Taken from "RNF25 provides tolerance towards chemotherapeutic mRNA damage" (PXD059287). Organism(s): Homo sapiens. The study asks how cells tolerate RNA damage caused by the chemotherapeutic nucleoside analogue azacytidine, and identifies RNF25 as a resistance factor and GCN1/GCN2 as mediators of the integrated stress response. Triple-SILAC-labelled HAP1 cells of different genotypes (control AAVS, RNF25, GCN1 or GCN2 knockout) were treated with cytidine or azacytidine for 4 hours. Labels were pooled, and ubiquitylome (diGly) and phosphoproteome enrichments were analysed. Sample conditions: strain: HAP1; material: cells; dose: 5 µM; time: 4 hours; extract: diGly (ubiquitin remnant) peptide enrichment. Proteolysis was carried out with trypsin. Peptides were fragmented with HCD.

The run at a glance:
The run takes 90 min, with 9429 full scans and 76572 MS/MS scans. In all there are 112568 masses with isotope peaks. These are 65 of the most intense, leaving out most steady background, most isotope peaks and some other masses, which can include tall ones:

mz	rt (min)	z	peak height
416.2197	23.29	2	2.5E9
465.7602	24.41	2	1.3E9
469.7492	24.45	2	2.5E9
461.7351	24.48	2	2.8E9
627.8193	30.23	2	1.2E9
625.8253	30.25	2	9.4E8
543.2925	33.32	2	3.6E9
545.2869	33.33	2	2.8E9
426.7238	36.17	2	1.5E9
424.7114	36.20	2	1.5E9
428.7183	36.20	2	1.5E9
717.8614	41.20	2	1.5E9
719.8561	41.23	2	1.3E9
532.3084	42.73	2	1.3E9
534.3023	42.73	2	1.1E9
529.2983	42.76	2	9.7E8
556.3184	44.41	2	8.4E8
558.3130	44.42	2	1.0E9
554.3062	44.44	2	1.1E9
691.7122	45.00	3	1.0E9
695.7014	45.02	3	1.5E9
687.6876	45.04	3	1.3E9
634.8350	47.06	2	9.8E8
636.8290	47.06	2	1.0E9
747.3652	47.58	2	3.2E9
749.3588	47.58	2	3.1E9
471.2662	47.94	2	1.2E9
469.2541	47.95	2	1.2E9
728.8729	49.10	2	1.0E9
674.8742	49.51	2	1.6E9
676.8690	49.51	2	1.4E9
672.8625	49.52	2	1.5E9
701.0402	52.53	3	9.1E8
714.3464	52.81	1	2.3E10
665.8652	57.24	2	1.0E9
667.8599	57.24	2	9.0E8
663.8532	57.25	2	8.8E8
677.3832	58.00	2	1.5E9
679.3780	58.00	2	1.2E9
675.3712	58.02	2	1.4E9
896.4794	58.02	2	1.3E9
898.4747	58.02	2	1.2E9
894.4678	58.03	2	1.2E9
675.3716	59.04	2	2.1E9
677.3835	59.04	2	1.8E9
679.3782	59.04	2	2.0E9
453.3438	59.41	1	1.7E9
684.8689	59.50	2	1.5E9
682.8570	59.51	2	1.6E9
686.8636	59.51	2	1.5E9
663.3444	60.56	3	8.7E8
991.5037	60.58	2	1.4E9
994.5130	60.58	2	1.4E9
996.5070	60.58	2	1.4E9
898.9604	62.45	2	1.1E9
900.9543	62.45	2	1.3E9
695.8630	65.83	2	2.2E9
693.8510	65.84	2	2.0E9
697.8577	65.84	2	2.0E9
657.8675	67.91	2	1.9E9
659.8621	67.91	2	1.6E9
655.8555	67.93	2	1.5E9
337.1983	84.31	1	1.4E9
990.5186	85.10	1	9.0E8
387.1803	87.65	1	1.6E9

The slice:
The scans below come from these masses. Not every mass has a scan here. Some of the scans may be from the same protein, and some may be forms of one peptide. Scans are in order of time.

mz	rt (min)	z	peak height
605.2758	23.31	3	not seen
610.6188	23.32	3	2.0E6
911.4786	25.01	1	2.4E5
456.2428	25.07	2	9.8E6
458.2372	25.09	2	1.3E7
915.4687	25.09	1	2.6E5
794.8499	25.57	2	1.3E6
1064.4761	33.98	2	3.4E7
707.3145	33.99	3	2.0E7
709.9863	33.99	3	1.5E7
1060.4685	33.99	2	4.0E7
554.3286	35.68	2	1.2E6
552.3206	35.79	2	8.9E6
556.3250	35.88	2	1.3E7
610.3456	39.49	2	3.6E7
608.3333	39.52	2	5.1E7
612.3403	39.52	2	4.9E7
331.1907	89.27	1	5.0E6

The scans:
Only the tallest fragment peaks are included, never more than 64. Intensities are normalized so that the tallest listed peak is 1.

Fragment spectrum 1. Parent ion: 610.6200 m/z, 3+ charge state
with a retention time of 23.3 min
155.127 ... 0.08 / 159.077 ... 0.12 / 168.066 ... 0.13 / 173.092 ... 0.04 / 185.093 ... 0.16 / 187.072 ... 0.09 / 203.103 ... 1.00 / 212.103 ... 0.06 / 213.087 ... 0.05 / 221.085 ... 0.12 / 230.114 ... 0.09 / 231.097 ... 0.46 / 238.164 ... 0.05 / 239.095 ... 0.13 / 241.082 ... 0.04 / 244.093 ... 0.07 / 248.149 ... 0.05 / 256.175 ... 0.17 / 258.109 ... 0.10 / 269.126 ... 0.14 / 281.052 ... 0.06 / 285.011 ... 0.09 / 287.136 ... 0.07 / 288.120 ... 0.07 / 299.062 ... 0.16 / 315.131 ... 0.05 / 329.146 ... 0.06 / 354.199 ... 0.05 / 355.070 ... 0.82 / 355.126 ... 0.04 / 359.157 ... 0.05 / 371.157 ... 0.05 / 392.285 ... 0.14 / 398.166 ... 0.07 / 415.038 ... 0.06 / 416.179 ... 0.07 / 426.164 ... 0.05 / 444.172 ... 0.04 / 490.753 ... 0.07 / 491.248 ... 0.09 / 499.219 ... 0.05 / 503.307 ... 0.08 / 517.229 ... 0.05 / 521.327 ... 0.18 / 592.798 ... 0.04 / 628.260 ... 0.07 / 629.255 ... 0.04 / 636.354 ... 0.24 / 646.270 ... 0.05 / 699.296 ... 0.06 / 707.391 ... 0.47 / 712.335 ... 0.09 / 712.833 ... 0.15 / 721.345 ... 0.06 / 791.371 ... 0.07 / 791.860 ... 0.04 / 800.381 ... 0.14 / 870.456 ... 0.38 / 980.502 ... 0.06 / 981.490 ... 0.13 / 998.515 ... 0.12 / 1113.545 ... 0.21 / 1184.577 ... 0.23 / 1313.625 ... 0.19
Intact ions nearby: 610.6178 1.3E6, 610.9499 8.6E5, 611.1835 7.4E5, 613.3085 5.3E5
Fragment ions: {"y1": 155.127, "y2": 256.175, "y3": 392.285, "y4": 521.327, "y5": 636.354, "y6": 707.391, "y6^2": 354.199, "y7": 870.456, "y8": 998.515, "y9": 1113.545, "y10": 1184.577, "y10^2": 592.798, "y11": 1313.625, "y12^2": 721.345, "y14^2": 800.381, "b2": 231.097, "b3": 288.120, "b5": 517.229, "b6": 646.270, "y2-H2O": 238.164, "y8-H2O": 980.502, "y8-NH3": 981.490, "y8-H2O^2": 490.753, "y8-NH3^2": 491.248, "y12-H2O^2": 712.335, "y12-NH3^2": 712.833, "y14-H2O^2": 791.371, "y14-NH3^2": 791.860, "b2-H2O": 213.087, "b4-H2O": 371.157, "b5-H2O": 499.219, "b6-H2O": 628.260, "b7-H2O": 699.296, "a2": 203.103, "internal GT": 159.077, "internal EG": 187.072, "internal TQ-H2O": 212.103, "internal TQ": 230.114, "internal DQ": 244.093, "internal QE": 258.109, "internal GTQ-H2O": 269.126, "internal GTQ": 287.136, "internal ADQ": 315.131, "internal QEA": 329.146, "internal TQE": 359.157, "internal EGTQ": 416.179, "internal QEAD": 444.172}
First choice: TEGTQEADQYADEK[+8.0142]TK[+8.0142]
Estimated probability: 0.99
Source protein: A-kinase anchor protein 12 (AKAP12, Q02952)

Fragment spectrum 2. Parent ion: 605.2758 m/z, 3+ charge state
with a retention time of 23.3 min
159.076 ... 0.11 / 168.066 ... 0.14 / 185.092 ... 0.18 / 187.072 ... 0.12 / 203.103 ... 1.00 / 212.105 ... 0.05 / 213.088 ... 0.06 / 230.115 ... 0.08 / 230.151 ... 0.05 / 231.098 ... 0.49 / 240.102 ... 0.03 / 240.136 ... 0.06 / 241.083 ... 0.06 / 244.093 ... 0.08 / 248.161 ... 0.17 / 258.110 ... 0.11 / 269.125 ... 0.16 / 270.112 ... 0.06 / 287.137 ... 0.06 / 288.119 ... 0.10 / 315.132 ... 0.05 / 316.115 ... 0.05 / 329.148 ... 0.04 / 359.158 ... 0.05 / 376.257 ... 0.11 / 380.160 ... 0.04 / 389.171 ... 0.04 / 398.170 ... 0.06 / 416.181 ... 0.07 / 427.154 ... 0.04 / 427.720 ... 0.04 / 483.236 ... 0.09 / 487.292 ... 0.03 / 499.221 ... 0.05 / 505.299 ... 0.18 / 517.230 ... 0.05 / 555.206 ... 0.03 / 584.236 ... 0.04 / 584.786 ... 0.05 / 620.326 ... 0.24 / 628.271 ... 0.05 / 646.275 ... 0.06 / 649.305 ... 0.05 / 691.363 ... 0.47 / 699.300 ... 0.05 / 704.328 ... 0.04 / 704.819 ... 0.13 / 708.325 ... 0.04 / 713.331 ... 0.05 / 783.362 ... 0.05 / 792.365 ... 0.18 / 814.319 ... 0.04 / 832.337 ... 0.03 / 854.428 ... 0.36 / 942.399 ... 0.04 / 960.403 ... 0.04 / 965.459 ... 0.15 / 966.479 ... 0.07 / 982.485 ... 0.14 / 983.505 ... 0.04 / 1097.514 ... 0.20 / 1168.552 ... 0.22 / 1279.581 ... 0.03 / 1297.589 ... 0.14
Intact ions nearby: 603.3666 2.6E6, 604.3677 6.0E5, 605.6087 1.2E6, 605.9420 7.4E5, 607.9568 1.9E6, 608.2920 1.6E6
Compared with scan 1, this peptide measures about 16.03 Da lighter. Shared peaks include that scan's b2, b3, b5 and b6. Moved by the same mass: scan 1's y3 to 376.257, y4 to 505.299, y5 to 620.326, y6 to 691.363, y7 to 854.428.
Fragment ions: {"y2": 248.161, "y3": 376.257, "y4": 505.299, "y5": 620.326, "y6": 691.363, "y7": 854.428, "y7^2": 427.720, "y8": 982.485, "y9": 1097.514, "y10": 1168.552, "y10^2": 584.786, "y11": 1297.589, "y11^2": 649.305, "y12^2": 713.331, "y14^2": 792.365, "b2": 231.098, "b3": 288.119, "b4": 389.171, "b5": 517.230, "b6": 646.275, "b8": 832.337, "b9": 960.403, "y2-H2O": 230.151, "y4-H2O": 487.292, "y8-NH3": 965.459, "y8-NH3^2": 483.236, "y11-H2O": 1279.581, "y12-H2O^2": 704.328, "y12-NH3^2": 704.819, "y14-H2O^2": 783.362, "b2-H2O": 213.088, "b3-H2O": 270.112, "b5-H2O": 499.221, "b7-H2O": 699.300, "b8-H2O": 814.319, "a2": 203.103, "internal GT": 159.076, "internal EG": 187.072, "internal TQ-H2O": 212.105, "internal TQ": 230.115, "internal DQ": 244.093, "internal QE": 258.110, "internal GTQ-H2O": 269.125, "internal GTQ": 287.137, "internal ADQ": 315.132, "internal EAD": 316.115, "internal QEA": 329.148, "internal TQE": 359.158, "internal EGTQ": 416.181}
First choice: TEGTQEADQYADEKTK
Estimated probability: 0.99
Source protein: A-kinase anchor protein 12 (AKAP12, Q02952)

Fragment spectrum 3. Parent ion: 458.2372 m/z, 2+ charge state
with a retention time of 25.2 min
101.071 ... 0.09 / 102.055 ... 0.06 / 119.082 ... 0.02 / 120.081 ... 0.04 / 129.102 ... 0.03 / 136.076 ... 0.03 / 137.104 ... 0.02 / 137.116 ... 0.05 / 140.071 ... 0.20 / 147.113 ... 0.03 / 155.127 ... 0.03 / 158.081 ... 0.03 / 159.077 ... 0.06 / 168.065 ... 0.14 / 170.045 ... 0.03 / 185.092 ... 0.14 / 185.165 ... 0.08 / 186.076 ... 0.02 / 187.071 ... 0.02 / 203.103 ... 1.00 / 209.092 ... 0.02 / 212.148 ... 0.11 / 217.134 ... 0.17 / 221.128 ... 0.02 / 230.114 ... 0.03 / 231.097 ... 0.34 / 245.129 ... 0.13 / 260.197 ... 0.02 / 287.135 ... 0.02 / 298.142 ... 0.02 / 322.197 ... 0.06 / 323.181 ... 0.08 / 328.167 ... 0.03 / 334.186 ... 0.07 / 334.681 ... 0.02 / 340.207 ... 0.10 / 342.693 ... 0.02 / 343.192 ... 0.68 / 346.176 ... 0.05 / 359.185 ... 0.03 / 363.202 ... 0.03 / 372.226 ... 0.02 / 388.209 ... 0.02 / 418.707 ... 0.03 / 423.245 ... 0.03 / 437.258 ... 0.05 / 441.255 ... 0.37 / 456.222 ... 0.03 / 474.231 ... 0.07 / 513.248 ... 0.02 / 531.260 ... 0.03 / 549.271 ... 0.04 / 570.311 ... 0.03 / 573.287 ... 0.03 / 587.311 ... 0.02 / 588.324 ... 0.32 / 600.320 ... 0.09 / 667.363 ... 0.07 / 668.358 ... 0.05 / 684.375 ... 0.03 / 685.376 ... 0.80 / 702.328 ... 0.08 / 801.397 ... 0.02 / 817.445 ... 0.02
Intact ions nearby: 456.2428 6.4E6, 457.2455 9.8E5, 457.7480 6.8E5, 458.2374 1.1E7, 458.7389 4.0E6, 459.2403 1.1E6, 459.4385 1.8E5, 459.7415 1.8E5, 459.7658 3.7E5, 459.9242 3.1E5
Fragment ions: {"y1": 155.127, "y2": 212.148, "y3": 340.207, "y4": 441.255, "y4^2": 221.128, "y5": 588.324, "y6": 685.376, "y6^2": 343.192, "b2": 231.097, "y1-H2O": 137.116, "y3-H2O": 322.197, "y3-NH3": 323.181, "y4-H2O": 423.245, "y5-H2O": 570.311, "y6-H2O": 667.363, "y6-H2O^2": 334.186, "y6-NH3^2": 334.681, "a2": 203.103, "internal PF-CO": 217.134, "internal TQ": 230.114, "internal PF": 245.129, "internal TQG": 287.135, "internal PFT-H2O": 328.167, "internal PFT": 346.176, "internal PFTQ": 474.231, "internal PFTQG": 531.260, "imm Q": 101.071, "imm E": 102.055, "imm F": 120.081}
First choice: TEPFTQGK[+8.0142]
Estimated probability: 0.99
Source protein: A-kinase anchor protein 12 (AKAP12, Q02952)

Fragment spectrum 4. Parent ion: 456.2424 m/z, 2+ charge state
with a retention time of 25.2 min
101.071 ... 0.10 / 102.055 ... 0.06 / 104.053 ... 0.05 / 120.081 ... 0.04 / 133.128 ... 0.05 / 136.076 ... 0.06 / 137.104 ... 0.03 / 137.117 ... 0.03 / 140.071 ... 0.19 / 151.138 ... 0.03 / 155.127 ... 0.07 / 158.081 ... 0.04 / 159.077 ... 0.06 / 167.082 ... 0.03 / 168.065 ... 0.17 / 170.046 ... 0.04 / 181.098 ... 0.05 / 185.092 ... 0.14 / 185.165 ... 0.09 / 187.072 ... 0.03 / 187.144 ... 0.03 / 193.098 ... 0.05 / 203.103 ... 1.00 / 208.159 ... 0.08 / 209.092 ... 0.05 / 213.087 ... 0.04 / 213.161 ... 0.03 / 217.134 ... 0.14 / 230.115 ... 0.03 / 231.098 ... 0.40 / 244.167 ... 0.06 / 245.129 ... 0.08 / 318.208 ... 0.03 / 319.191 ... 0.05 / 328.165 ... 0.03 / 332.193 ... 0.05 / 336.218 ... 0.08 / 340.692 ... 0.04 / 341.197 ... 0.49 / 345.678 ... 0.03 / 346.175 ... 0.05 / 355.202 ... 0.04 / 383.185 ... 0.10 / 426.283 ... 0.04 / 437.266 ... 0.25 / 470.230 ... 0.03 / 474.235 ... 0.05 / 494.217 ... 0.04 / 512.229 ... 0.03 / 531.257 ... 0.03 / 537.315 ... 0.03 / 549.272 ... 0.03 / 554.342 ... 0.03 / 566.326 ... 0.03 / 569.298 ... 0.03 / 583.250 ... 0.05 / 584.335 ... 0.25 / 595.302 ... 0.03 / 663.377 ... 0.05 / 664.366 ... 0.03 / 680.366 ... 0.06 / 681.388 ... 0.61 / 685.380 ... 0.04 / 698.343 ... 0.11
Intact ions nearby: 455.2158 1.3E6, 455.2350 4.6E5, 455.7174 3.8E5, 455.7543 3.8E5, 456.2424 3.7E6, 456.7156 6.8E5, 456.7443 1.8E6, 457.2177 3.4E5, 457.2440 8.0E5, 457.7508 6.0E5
Relative to scan 3, this peptide measures about 3.99 Da lighter. The peaks in common include scan 3's b2. Moved by the same mass: scan 3's y1 to 151.138, y2 to 208.159, y3 to 336.218, y4 to 437.266, y5 to 584.335.
Fragment ions: {"y1": 151.138, "y2": 208.159, "y3": 336.218, "y4": 437.266, "y5": 584.335, "y6": 681.388, "y6^2": 341.197, "b2": 231.098, "y1-H2O": 133.128, "y3-H2O": 318.208, "y3-NH3": 319.191, "y5-H2O": 566.326, "y6-H2O": 663.377, "y6-NH3": 664.366, "y6-H2O^2": 332.193, "b2-H2O": 213.087, "a2": 203.103, "internal PF-CO": 217.134, "internal TQ": 230.115, "internal PF": 245.129, "internal PFT-H2O": 328.165, "internal PFT": 346.175, "internal PFTQ": 474.235, "internal PFTQG": 531.257, "imm Q": 101.071, "imm E": 102.055, "imm F": 120.081}
First choice: TEPFTQGK[+4.0251]
Estimated probability: 0.99
Source protein: A-kinase anchor protein 12 (AKAP12, Q02952)

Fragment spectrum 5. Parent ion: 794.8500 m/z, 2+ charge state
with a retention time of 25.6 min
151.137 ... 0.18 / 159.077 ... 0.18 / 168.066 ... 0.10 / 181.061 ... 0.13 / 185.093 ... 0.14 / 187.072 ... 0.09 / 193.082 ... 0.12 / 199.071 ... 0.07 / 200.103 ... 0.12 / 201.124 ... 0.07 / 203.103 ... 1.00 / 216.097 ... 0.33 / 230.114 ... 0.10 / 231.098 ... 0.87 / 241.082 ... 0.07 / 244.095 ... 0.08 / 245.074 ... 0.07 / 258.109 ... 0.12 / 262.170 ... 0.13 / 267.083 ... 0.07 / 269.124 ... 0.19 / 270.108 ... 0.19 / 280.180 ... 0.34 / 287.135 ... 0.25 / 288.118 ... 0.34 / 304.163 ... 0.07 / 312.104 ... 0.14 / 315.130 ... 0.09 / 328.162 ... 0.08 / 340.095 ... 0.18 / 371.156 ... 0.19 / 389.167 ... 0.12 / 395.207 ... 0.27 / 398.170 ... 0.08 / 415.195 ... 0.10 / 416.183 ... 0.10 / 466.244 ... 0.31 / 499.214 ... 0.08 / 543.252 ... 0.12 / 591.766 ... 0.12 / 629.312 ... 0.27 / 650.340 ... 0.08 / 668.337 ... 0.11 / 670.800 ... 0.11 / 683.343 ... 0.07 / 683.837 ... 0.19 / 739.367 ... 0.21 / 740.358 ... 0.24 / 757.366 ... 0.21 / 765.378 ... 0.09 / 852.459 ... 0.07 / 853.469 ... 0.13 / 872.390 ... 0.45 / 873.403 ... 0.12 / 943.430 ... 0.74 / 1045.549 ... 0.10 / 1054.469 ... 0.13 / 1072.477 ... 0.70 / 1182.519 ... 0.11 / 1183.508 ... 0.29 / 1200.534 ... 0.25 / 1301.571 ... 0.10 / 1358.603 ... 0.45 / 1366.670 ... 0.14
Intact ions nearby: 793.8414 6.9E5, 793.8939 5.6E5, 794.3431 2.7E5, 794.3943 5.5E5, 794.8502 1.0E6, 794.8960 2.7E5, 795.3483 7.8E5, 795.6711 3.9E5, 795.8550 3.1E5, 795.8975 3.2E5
Compared with scan 2, this peptide measures about 225.12 Da lighter. Recurring here: that scan's b2, b3 and b4. Shifted by that mass: that scan's y3 to 151.137 (y1 here), y4 to 280.180 (y2 here), y5 to 395.207 (y3 here), y6 to 466.244 (y4 here), y7 to 629.312 (y5 here).
Fragment ions: {"y1": 151.137, "y2": 280.180, "y3": 395.207, "y4": 466.244, "y5": 629.312, "y6": 757.366, "y7": 872.390, "y8": 943.430, "y9": 1072.477, "y10": 1200.534, "y11": 1301.571, "y12": 1358.603, "b2": 231.098, "b3": 288.118, "b4": 389.167, "y2-H2O": 262.170, "y6-H2O": 739.367, "y9-H2O": 1054.469, "y10-H2O": 1182.519, "y10-NH3": 1183.508, "y10-H2O^2": 591.766, "y12-H2O^2": 670.800, "b3-H2O": 270.108, "b4-H2O": 371.156, "b5-H2O": 499.214, "a2": 203.103, "internal GT": 159.077, "internal EG": 187.072, "internal TQ": 230.114, "internal DE": 245.074, "internal QE": 258.109, "internal GTQ-H2O": 269.124, "internal GTQ": 287.135, "internal ADQ": 315.130}
First choice: TEGTQEADQYADEK[+4.0251]
Estimated probability: 0.99
Source protein: A-kinase anchor protein 12 (AKAP12, Q02952)

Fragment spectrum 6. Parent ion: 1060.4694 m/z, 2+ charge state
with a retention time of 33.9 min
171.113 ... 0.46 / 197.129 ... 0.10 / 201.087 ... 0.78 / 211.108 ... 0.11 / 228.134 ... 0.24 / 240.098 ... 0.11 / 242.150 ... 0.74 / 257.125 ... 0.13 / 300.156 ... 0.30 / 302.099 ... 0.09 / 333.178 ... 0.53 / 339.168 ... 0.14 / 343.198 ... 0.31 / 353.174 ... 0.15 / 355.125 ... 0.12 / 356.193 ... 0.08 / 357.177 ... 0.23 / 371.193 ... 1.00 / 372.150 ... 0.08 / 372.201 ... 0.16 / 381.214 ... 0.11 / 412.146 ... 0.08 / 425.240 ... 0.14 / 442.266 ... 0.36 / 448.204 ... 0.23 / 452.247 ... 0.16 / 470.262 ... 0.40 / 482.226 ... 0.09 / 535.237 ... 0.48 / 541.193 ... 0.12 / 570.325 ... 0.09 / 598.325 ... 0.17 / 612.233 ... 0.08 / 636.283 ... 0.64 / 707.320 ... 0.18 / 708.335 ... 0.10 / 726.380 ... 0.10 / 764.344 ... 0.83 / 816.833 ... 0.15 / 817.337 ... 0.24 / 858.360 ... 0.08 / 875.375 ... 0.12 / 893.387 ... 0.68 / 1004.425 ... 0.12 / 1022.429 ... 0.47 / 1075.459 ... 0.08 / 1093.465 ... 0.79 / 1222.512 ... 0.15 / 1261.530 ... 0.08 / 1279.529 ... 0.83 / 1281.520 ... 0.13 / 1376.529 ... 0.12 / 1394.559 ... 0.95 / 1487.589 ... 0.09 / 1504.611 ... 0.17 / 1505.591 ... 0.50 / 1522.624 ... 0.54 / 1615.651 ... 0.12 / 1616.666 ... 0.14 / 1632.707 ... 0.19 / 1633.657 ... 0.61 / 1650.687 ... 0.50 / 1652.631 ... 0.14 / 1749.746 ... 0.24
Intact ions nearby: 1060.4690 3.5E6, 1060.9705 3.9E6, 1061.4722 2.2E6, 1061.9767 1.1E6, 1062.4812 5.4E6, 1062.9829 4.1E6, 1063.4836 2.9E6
Fragment ions: {"y3": 333.178, "y4": 448.204, "y5": 535.237, "y6": 636.283, "y7": 707.320, "y8": 764.344, "y9": 893.387, "y10": 1022.429, "y11": 1093.465, "y12": 1222.512, "y13": 1279.529, "y14": 1394.559, "y15": 1522.624, "y16": 1650.687, "y17": 1749.746, "y17^2": 875.375, "b2": 171.113, "b3": 242.150, "b4": 371.193, "b5": 470.262, "b6": 598.325, "b7": 726.380, "y10-H2O": 1004.425, "y11-H2O": 1075.459, "y13-H2O": 1261.530, "y15-H2O": 1504.611, "y15-NH3": 1505.591, "y16-NH3": 1633.657, "y16-H2O^2": 816.833, "b5-H2O": 452.247, "a4": 343.198, "a5": 442.266, "a6": 570.325, "internal AE": 201.087, "internal VQ": 228.134, "internal QQ": 257.125, "internal AEV": 300.156, "internal DGE": 302.099, "internal EVQ-H2O": 339.168, "internal VQQ": 356.193, "internal EVQ": 357.177, "internal QQD": 372.150, "y16-H2O^2+i": 817.337}
First choice: GLAEVQQDGEAEEGATSDGEK
Estimated probability: 0.99
Source protein: A-kinase anchor protein 12 (AKAP12, Q02952)

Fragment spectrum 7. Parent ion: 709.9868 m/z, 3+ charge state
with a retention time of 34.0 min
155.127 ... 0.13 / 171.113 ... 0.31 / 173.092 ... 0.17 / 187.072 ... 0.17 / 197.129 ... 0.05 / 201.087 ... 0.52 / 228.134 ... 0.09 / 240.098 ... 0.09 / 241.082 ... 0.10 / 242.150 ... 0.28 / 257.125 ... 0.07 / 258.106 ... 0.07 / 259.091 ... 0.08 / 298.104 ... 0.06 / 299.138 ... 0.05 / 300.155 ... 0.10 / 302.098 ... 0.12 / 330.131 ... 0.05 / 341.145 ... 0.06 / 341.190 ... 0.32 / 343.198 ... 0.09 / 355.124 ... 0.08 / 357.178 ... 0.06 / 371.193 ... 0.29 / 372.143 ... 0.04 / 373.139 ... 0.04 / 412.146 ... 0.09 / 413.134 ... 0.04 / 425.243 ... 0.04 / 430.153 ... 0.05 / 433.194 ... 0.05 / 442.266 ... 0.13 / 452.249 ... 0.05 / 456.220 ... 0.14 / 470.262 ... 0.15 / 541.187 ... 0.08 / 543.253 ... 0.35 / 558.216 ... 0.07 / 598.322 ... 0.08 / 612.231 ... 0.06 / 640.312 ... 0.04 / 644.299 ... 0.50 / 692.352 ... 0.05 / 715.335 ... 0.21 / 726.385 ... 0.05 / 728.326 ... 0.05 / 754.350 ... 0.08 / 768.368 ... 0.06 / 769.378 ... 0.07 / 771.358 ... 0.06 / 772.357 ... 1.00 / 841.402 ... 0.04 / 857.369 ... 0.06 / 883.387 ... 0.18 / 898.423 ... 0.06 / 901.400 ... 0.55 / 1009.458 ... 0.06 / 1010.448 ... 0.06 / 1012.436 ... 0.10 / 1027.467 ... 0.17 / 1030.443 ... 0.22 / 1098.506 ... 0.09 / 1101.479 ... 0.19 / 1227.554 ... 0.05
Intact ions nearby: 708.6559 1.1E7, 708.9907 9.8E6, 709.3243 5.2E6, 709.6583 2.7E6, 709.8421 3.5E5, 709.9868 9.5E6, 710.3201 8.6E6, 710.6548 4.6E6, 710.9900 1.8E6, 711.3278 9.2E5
Relative to scan 6, this peptide measures about 8.01 Da heavier. Shared peaks include scan 6's b2, b3, b4, b5, b6 and b7. Moved by the same mass: that scan's y3 to 341.190, y4 to 456.220, y5 to 543.253, y6 to 644.299, y7 to 715.335.
Fragment ions: {"y1": 155.127, "y3": 341.190, "y4": 456.220, "y5": 543.253, "y6": 644.299, "y7": 715.335, "y8": 772.357, "y9": 901.400, "y10": 1030.443, "y11": 1101.479, "b2": 171.113, "b3": 242.150, "b4": 371.193, "b5": 470.262, "b6": 598.322, "b7": 726.385, "b8": 841.402, "b9": 898.423, "b10": 1027.467, "b11": 1098.506, "b12": 1227.554, "y8-H2O": 754.350, "y9-H2O": 883.387, "y10-H2O": 1012.436, "b5-H2O": 452.249, "b10-H2O": 1009.458, "b10-NH3": 1010.448, "a4": 343.198, "a5": 442.266, "internal AT": 173.092, "internal GE": 187.072, "internal AE": 201.087, "internal VQ": 228.134, "internal GEA-H2O": 240.098, "internal EE-H2O": 241.082, "internal QQ": 257.125, "internal GEA": 258.106, "internal EE": 259.091, "internal AEV": 300.155, "internal DGE": 302.098, "internal EAE": 330.131, "internal EVQ": 357.178, "internal DGEA": 373.139}
First choice: GLAEVQQDGEAEEGATSDGEK[+8.0142]
Estimated probability: 0.99
Source protein: A-kinase anchor protein 12 (AKAP12, Q02952)

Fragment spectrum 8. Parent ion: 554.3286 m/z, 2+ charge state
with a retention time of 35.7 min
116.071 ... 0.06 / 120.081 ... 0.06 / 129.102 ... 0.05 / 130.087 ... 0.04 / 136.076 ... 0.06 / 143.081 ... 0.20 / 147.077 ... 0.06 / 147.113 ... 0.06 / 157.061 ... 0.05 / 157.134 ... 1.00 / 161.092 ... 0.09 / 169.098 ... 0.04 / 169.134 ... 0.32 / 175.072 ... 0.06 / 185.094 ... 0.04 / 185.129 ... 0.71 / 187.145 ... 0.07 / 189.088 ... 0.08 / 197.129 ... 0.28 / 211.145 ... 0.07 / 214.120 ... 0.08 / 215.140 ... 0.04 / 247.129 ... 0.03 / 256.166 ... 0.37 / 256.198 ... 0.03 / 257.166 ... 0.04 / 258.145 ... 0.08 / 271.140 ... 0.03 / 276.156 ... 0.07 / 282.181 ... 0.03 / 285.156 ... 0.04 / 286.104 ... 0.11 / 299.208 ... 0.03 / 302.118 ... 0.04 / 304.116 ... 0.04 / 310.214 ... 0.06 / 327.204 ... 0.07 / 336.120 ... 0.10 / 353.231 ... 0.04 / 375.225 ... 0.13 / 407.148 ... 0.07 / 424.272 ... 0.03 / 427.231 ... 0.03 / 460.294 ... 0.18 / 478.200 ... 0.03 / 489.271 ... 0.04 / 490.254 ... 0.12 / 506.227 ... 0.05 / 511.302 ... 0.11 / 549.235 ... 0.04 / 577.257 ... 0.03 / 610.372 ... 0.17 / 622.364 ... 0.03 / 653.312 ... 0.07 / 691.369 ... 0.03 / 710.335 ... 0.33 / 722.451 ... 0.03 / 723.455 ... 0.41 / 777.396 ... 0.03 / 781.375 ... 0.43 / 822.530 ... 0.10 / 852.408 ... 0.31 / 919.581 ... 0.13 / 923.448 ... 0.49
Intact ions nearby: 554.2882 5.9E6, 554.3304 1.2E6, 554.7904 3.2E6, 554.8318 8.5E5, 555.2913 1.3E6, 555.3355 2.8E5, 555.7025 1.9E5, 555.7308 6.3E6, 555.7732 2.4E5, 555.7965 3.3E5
Fragment ions: {"y3": 353.231, "y4": 424.272, "y5": 511.302, "y6": 610.372, "y7": 723.455, "y8": 822.530, "y9": 919.581, "y9^2": 460.294, "b2": 189.088, "a2": 161.092, "a3": 258.145}
First choice: STPVIVSATTK[+4.0251]
Estimated probability: 0.90
Source protein: A-kinase anchor protein 12 (AKAP12, Q02952)

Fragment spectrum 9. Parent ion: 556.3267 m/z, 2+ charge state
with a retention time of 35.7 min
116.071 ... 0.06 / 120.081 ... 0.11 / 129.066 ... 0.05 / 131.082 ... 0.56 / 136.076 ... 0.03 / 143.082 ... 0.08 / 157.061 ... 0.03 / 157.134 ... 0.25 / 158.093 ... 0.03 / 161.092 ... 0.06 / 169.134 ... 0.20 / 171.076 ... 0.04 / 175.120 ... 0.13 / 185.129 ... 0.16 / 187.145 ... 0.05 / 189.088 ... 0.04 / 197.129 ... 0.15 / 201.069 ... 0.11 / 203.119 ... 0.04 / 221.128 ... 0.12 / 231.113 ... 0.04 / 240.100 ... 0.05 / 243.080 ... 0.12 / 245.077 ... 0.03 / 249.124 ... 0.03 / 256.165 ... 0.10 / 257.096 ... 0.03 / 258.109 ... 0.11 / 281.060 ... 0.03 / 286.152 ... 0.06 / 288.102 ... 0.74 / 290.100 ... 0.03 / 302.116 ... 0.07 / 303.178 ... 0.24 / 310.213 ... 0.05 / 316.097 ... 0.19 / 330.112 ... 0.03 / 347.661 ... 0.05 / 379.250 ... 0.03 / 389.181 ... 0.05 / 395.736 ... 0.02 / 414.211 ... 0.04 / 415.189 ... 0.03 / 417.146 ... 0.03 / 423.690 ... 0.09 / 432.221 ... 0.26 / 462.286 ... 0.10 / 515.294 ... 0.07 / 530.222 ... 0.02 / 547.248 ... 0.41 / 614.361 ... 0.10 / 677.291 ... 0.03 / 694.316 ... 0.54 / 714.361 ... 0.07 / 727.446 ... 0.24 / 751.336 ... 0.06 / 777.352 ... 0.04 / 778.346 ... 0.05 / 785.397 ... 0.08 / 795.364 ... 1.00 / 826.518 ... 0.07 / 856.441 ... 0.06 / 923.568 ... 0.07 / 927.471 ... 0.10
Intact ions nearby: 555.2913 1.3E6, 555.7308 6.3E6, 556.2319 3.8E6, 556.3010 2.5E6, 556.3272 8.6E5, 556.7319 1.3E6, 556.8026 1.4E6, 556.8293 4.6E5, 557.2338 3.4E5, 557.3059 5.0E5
Against scan 8, the neutral mass is about 4.00 Da heavier. Shared peaks include that scan's b2. Moved by the same mass: scan 8's y5 to 515.294, y6 to 614.361, y7 to 727.446, y8 to 826.518, y9 to 923.568.
Fragment ions: {"y5": 515.294, "y6": 614.361, "y7": 727.446, "y8": 826.518, "y9": 923.568, "y9^2": 462.286, "b2": 189.088, "b2-H2O": 171.076, "a2": 161.092}
First choice: STPVIVSATTK[+8.0142]
Estimated probability: 0.75
Source protein: A-kinase anchor protein 12 (AKAP12, Q02952), if the peptide is right

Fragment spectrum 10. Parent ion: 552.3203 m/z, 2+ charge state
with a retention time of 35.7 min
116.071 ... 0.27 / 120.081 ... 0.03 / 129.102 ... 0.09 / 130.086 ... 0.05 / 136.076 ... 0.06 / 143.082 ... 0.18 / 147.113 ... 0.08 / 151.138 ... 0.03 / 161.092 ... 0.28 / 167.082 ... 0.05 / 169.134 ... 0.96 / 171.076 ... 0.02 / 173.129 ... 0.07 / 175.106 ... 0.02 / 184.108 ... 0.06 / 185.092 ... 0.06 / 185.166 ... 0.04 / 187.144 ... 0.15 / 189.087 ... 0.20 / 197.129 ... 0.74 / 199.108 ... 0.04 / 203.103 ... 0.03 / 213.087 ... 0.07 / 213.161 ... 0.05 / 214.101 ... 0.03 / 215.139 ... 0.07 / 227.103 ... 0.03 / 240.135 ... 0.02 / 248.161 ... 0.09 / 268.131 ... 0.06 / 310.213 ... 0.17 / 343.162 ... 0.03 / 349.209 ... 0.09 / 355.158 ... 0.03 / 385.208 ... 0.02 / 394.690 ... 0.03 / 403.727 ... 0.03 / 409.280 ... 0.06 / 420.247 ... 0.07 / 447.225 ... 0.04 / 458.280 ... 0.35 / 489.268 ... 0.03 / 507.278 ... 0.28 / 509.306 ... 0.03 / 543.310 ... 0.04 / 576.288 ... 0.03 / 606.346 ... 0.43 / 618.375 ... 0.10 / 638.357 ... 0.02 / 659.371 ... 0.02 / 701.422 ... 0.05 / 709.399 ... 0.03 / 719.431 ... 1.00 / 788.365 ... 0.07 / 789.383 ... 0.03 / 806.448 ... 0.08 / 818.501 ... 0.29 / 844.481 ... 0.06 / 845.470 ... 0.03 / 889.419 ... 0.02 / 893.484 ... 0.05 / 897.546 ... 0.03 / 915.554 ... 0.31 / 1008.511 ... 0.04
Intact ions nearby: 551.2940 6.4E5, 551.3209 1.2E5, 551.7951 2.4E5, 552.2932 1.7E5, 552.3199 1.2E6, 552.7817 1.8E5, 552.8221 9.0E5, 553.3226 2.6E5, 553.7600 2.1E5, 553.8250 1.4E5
Relative to scan 8, the neutral mass is about 4.02 Da lighter. The peaks in common include scan 8's b2. Moved by the same mass: that scan's y3 to 349.209, y4 to 420.247, y5 to 507.278, y6 to 606.346, y7 to 719.431.
Fragment ions: {"y1": 147.113, "y2": 248.161, "y3": 349.209, "y4": 420.247, "y5": 507.278, "y6": 606.346, "y7": 719.431, "y8": 818.501, "y9": 915.554, "y9^2": 458.280, "b2": 189.087, "b4": 385.208, "y1-H2O": 129.102, "y1-NH3": 130.086, "y5-H2O": 489.268, "y7-H2O": 701.422, "y9-H2O": 897.546, "b2-H2O": 171.076, "b3-H2O": 268.131, "a2": 161.092, "prec-H2O^2": 543.310, "internal PV-CO": 169.134, "internal TT-H2O": 185.092, "internal VI-CO": 185.166, "internal PV": 197.129, "internal TP": 199.108, "internal TT": 203.103, "internal VI": 213.161, "internal PVI": 310.213, "internal PVIV": 409.280}
First choice: STPVIVSATTK
Estimated probability: 0.99
Source protein: A-kinase anchor protein 12 (AKAP12, Q02952)

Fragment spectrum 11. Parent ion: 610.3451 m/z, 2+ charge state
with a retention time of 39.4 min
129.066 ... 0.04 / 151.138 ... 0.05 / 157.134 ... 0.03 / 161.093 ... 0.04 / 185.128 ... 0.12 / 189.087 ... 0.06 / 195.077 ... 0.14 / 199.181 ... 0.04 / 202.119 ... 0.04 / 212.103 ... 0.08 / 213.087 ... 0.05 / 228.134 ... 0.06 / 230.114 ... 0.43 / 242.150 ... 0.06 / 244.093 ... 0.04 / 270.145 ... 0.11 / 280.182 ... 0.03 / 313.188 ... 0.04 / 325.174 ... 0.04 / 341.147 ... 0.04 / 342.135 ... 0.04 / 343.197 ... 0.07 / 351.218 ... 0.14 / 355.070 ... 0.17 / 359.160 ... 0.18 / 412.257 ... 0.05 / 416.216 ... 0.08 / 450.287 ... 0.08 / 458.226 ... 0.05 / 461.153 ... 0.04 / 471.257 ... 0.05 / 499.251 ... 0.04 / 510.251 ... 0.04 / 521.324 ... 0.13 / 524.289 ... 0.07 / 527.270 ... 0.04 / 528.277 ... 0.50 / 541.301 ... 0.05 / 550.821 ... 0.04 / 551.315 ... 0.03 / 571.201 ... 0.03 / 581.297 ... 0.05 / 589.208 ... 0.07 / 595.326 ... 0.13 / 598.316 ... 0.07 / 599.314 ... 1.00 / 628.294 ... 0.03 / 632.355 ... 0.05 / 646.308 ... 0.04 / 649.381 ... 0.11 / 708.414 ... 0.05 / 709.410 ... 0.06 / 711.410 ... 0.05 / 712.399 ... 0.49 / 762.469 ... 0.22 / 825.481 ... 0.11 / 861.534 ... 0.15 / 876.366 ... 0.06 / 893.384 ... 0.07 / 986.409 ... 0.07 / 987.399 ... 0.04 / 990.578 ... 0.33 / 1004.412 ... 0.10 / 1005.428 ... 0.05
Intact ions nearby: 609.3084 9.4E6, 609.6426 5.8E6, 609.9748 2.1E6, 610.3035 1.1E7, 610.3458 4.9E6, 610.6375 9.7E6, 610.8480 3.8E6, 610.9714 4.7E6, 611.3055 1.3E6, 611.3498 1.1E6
Fragment ions: {"y1": 151.138, "y2": 280.182, "y3": 351.218, "y4": 450.287, "y5": 521.324, "y6": 649.381, "y7": 762.469, "y8": 861.534, "y9": 990.578, "b2": 230.114, "b3": 359.160, "b4": 458.226, "y6-NH3": 632.355, "y10-H2O^2": 550.821, "b2-H2O": 212.103, "b2-NH3": 213.087, "b3-H2O": 341.147, "a2": 202.119, "internal AVA": 242.150, "internal LQA": 313.188, "internal VLQA": 412.257}
First choice: TQEVLQAVAEK[+4.0251]
Estimated probability: 0.99
Source protein: A-kinase anchor protein 12 (AKAP12, Q02952)

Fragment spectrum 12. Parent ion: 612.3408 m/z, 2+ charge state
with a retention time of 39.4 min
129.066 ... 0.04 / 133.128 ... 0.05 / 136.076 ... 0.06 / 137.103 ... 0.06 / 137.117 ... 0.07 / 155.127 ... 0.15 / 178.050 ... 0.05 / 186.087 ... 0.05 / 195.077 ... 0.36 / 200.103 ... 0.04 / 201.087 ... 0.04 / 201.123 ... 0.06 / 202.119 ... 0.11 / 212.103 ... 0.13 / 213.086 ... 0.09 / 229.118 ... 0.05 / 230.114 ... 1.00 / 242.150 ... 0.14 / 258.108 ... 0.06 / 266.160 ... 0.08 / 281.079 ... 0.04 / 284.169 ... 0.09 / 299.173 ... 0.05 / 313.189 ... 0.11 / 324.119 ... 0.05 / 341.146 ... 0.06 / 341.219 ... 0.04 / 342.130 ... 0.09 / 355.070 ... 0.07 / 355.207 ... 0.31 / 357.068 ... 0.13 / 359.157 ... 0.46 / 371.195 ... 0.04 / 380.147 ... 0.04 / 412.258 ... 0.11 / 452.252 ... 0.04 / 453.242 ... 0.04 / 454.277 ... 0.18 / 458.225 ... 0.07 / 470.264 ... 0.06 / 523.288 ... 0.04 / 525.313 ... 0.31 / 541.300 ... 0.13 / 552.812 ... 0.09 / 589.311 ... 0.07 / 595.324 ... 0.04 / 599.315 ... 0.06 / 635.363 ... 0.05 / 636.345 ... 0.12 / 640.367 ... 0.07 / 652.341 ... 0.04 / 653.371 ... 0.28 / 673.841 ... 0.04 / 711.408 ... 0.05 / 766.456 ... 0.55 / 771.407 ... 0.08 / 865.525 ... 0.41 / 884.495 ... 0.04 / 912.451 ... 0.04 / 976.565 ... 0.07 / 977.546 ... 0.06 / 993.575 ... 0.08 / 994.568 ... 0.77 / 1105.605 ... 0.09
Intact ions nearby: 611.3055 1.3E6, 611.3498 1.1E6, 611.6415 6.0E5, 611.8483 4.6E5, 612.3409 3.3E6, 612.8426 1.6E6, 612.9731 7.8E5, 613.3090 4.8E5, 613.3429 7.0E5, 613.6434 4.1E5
Compared with scan 11, the neutral mass is about 3.99 Da heavier. The peaks in common include that scan's b2, b3 and b4. Shifted by that mass: scan 11's y1 to 155.127, y2 to 284.169, y3 to 355.207, y4 to 454.277, y5 to 525.313.
Fragment ions: {"y1": 155.127, "y2": 284.169, "y3": 355.207, "y4": 454.277, "y5": 525.313, "y6": 653.371, "y7": 766.456, "y8": 865.525, "y9": 994.568, "b2": 230.114, "b3": 359.157, "b4": 458.225, "y1-H2O": 137.117, "y2-H2O": 266.160, "y6-H2O": 635.363, "y6-NH3": 636.345, "y9-H2O": 976.565, "y9-NH3": 977.546, "y10-NH3": 1105.605, "y10-H2O^2": 552.812, "b2-H2O": 212.103, "b2-NH3": 213.086, "b3-H2O": 341.146, "b3-NH3": 342.130, "a2": 202.119, "internal QA": 200.103, "internal AE": 201.087, "internal EV-CO": 201.123, "internal EV": 229.118, "internal LQ": 242.150, "internal QE": 258.108, "internal QAV": 299.173, "internal LQA": 313.189, "internal VLQ": 341.219, "internal AVAE": 371.195, "internal VLQA": 412.258, "internal QEVL": 470.264}
First choice: TQEVLQAVAEK[+8.0142]
Estimated probability: 0.99
Source protein: A-kinase anchor protein 12 (AKAP12, Q02952)

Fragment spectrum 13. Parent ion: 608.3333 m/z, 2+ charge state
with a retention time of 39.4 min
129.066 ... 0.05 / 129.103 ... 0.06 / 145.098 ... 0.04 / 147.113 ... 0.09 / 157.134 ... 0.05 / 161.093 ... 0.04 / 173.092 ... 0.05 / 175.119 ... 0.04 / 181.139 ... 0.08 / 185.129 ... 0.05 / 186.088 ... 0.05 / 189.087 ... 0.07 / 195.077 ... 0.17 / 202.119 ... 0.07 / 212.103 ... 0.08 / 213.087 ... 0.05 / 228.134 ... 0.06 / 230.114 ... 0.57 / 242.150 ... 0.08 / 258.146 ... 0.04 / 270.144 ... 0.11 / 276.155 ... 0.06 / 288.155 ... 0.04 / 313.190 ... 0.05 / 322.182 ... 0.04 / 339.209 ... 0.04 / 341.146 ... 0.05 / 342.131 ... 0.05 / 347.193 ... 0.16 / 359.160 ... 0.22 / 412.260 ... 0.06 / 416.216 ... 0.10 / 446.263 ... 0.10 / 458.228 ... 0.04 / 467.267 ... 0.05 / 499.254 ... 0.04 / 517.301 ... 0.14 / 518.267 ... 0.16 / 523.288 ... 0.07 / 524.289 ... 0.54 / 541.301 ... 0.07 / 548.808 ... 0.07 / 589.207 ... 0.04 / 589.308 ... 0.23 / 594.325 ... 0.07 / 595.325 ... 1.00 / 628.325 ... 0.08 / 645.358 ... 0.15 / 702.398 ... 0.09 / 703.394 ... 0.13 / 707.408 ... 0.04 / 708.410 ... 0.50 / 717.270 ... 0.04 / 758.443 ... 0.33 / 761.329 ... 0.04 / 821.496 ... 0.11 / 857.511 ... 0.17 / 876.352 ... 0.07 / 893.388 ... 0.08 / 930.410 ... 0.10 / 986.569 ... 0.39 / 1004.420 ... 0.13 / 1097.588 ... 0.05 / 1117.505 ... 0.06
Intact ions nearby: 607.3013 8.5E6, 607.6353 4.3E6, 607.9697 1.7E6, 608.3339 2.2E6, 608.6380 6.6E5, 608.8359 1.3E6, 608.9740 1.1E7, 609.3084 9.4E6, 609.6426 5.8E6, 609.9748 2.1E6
Relative to scan 11, this peptide measures about 4.02 Da lighter. Recurring here: scan 11's b2, b3 and b4. Shifted by that mass: scan 11's y1 to 147.113, y2 to 276.155, y3 to 347.193, y4 to 446.263, y5 to 517.301.
Fragment ions: {"y1": 147.113, "y2": 276.155, "y3": 347.193, "y4": 446.263, "y5": 517.301, "y6": 645.358, "y7": 758.443, "y8": 857.511, "b2": 230.114, "b3": 359.160, "b4": 458.228, "y1-H2O": 129.103, "y2-H2O": 258.146, "y6-NH3": 628.325, "y10-NH3": 1097.588, "y10-H2O^2": 548.808, "b2-H2O": 212.103, "b2-NH3": 213.087, "b3-H2O": 341.146, "b3-NH3": 342.131, "a2": 202.119, "internal AVA": 242.150, "internal LQA": 313.190, "internal VLQA": 412.260}
First choice: TQEVLQAVAEK
Estimated probability: 0.99
Source protein: A-kinase anchor protein 12 (AKAP12, Q02952)
Likely co-fragmented peptide: TSVQTEDDQLIAGQSAR/3 at m/z 606.96, with y1 175.119, b2 189.087, b3 288.155, b4 416.216, y5 518.267, y6 589.308, b7 761.329, b9 1004.420, b10 1117.505

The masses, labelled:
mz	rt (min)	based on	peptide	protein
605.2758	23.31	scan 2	TEGTQEADQYADEKTK	AKAP12
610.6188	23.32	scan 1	TEGTQEADQYADEK[+8.0142]TK[+8.0142]	AKAP12
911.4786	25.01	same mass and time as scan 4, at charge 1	TEPFTQGK[+4.0251]	AKAP12
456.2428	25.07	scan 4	TEPFTQGK[+4.0251]	AKAP12
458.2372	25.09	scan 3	TEPFTQGK[+8.0142]	AKAP12
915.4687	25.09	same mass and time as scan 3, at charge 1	TEPFTQGK[+8.0142]	AKAP12
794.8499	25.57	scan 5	TEGTQEADQYADEK[+4.0251]	AKAP12
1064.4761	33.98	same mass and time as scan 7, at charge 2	GLAEVQQDGEAEEGATSDGEK[+8.0142]	AKAP12
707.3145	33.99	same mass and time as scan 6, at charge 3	GLAEVQQDGEAEEGATSDGEK	AKAP12
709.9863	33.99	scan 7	GLAEVQQDGEAEEGATSDGEK[+8.0142]	AKAP12
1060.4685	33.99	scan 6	GLAEVQQDGEAEEGATSDGEK	AKAP12
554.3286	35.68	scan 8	STPVIVSATTK[+4.0251]	AKAP12
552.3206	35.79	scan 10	STPVIVSATTK	AKAP12
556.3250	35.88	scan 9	STPVIVSATTK[+8.0142] (uncertain)	AKAP12, if the peptide is right
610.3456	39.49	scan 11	TQEVLQAVAEK[+4.0251]	AKAP12
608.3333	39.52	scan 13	TQEVLQAVAEK	AKAP12
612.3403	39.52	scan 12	TQEVLQAVAEK[+8.0142]	AKAP12
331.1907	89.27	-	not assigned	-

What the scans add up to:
- Scans 1, 2, 3, 4, 5, 6, 7, 8, 10, 11, 12 and 13: 6 peptides of A-kinase anchor protein 12 (AKAP12, Q02952). These scans cover residues 582-602, 1039-1049, 1103-1110, 1261-1276 and 1483-1493 of its 1782 residues. Scan 9 may belong here too.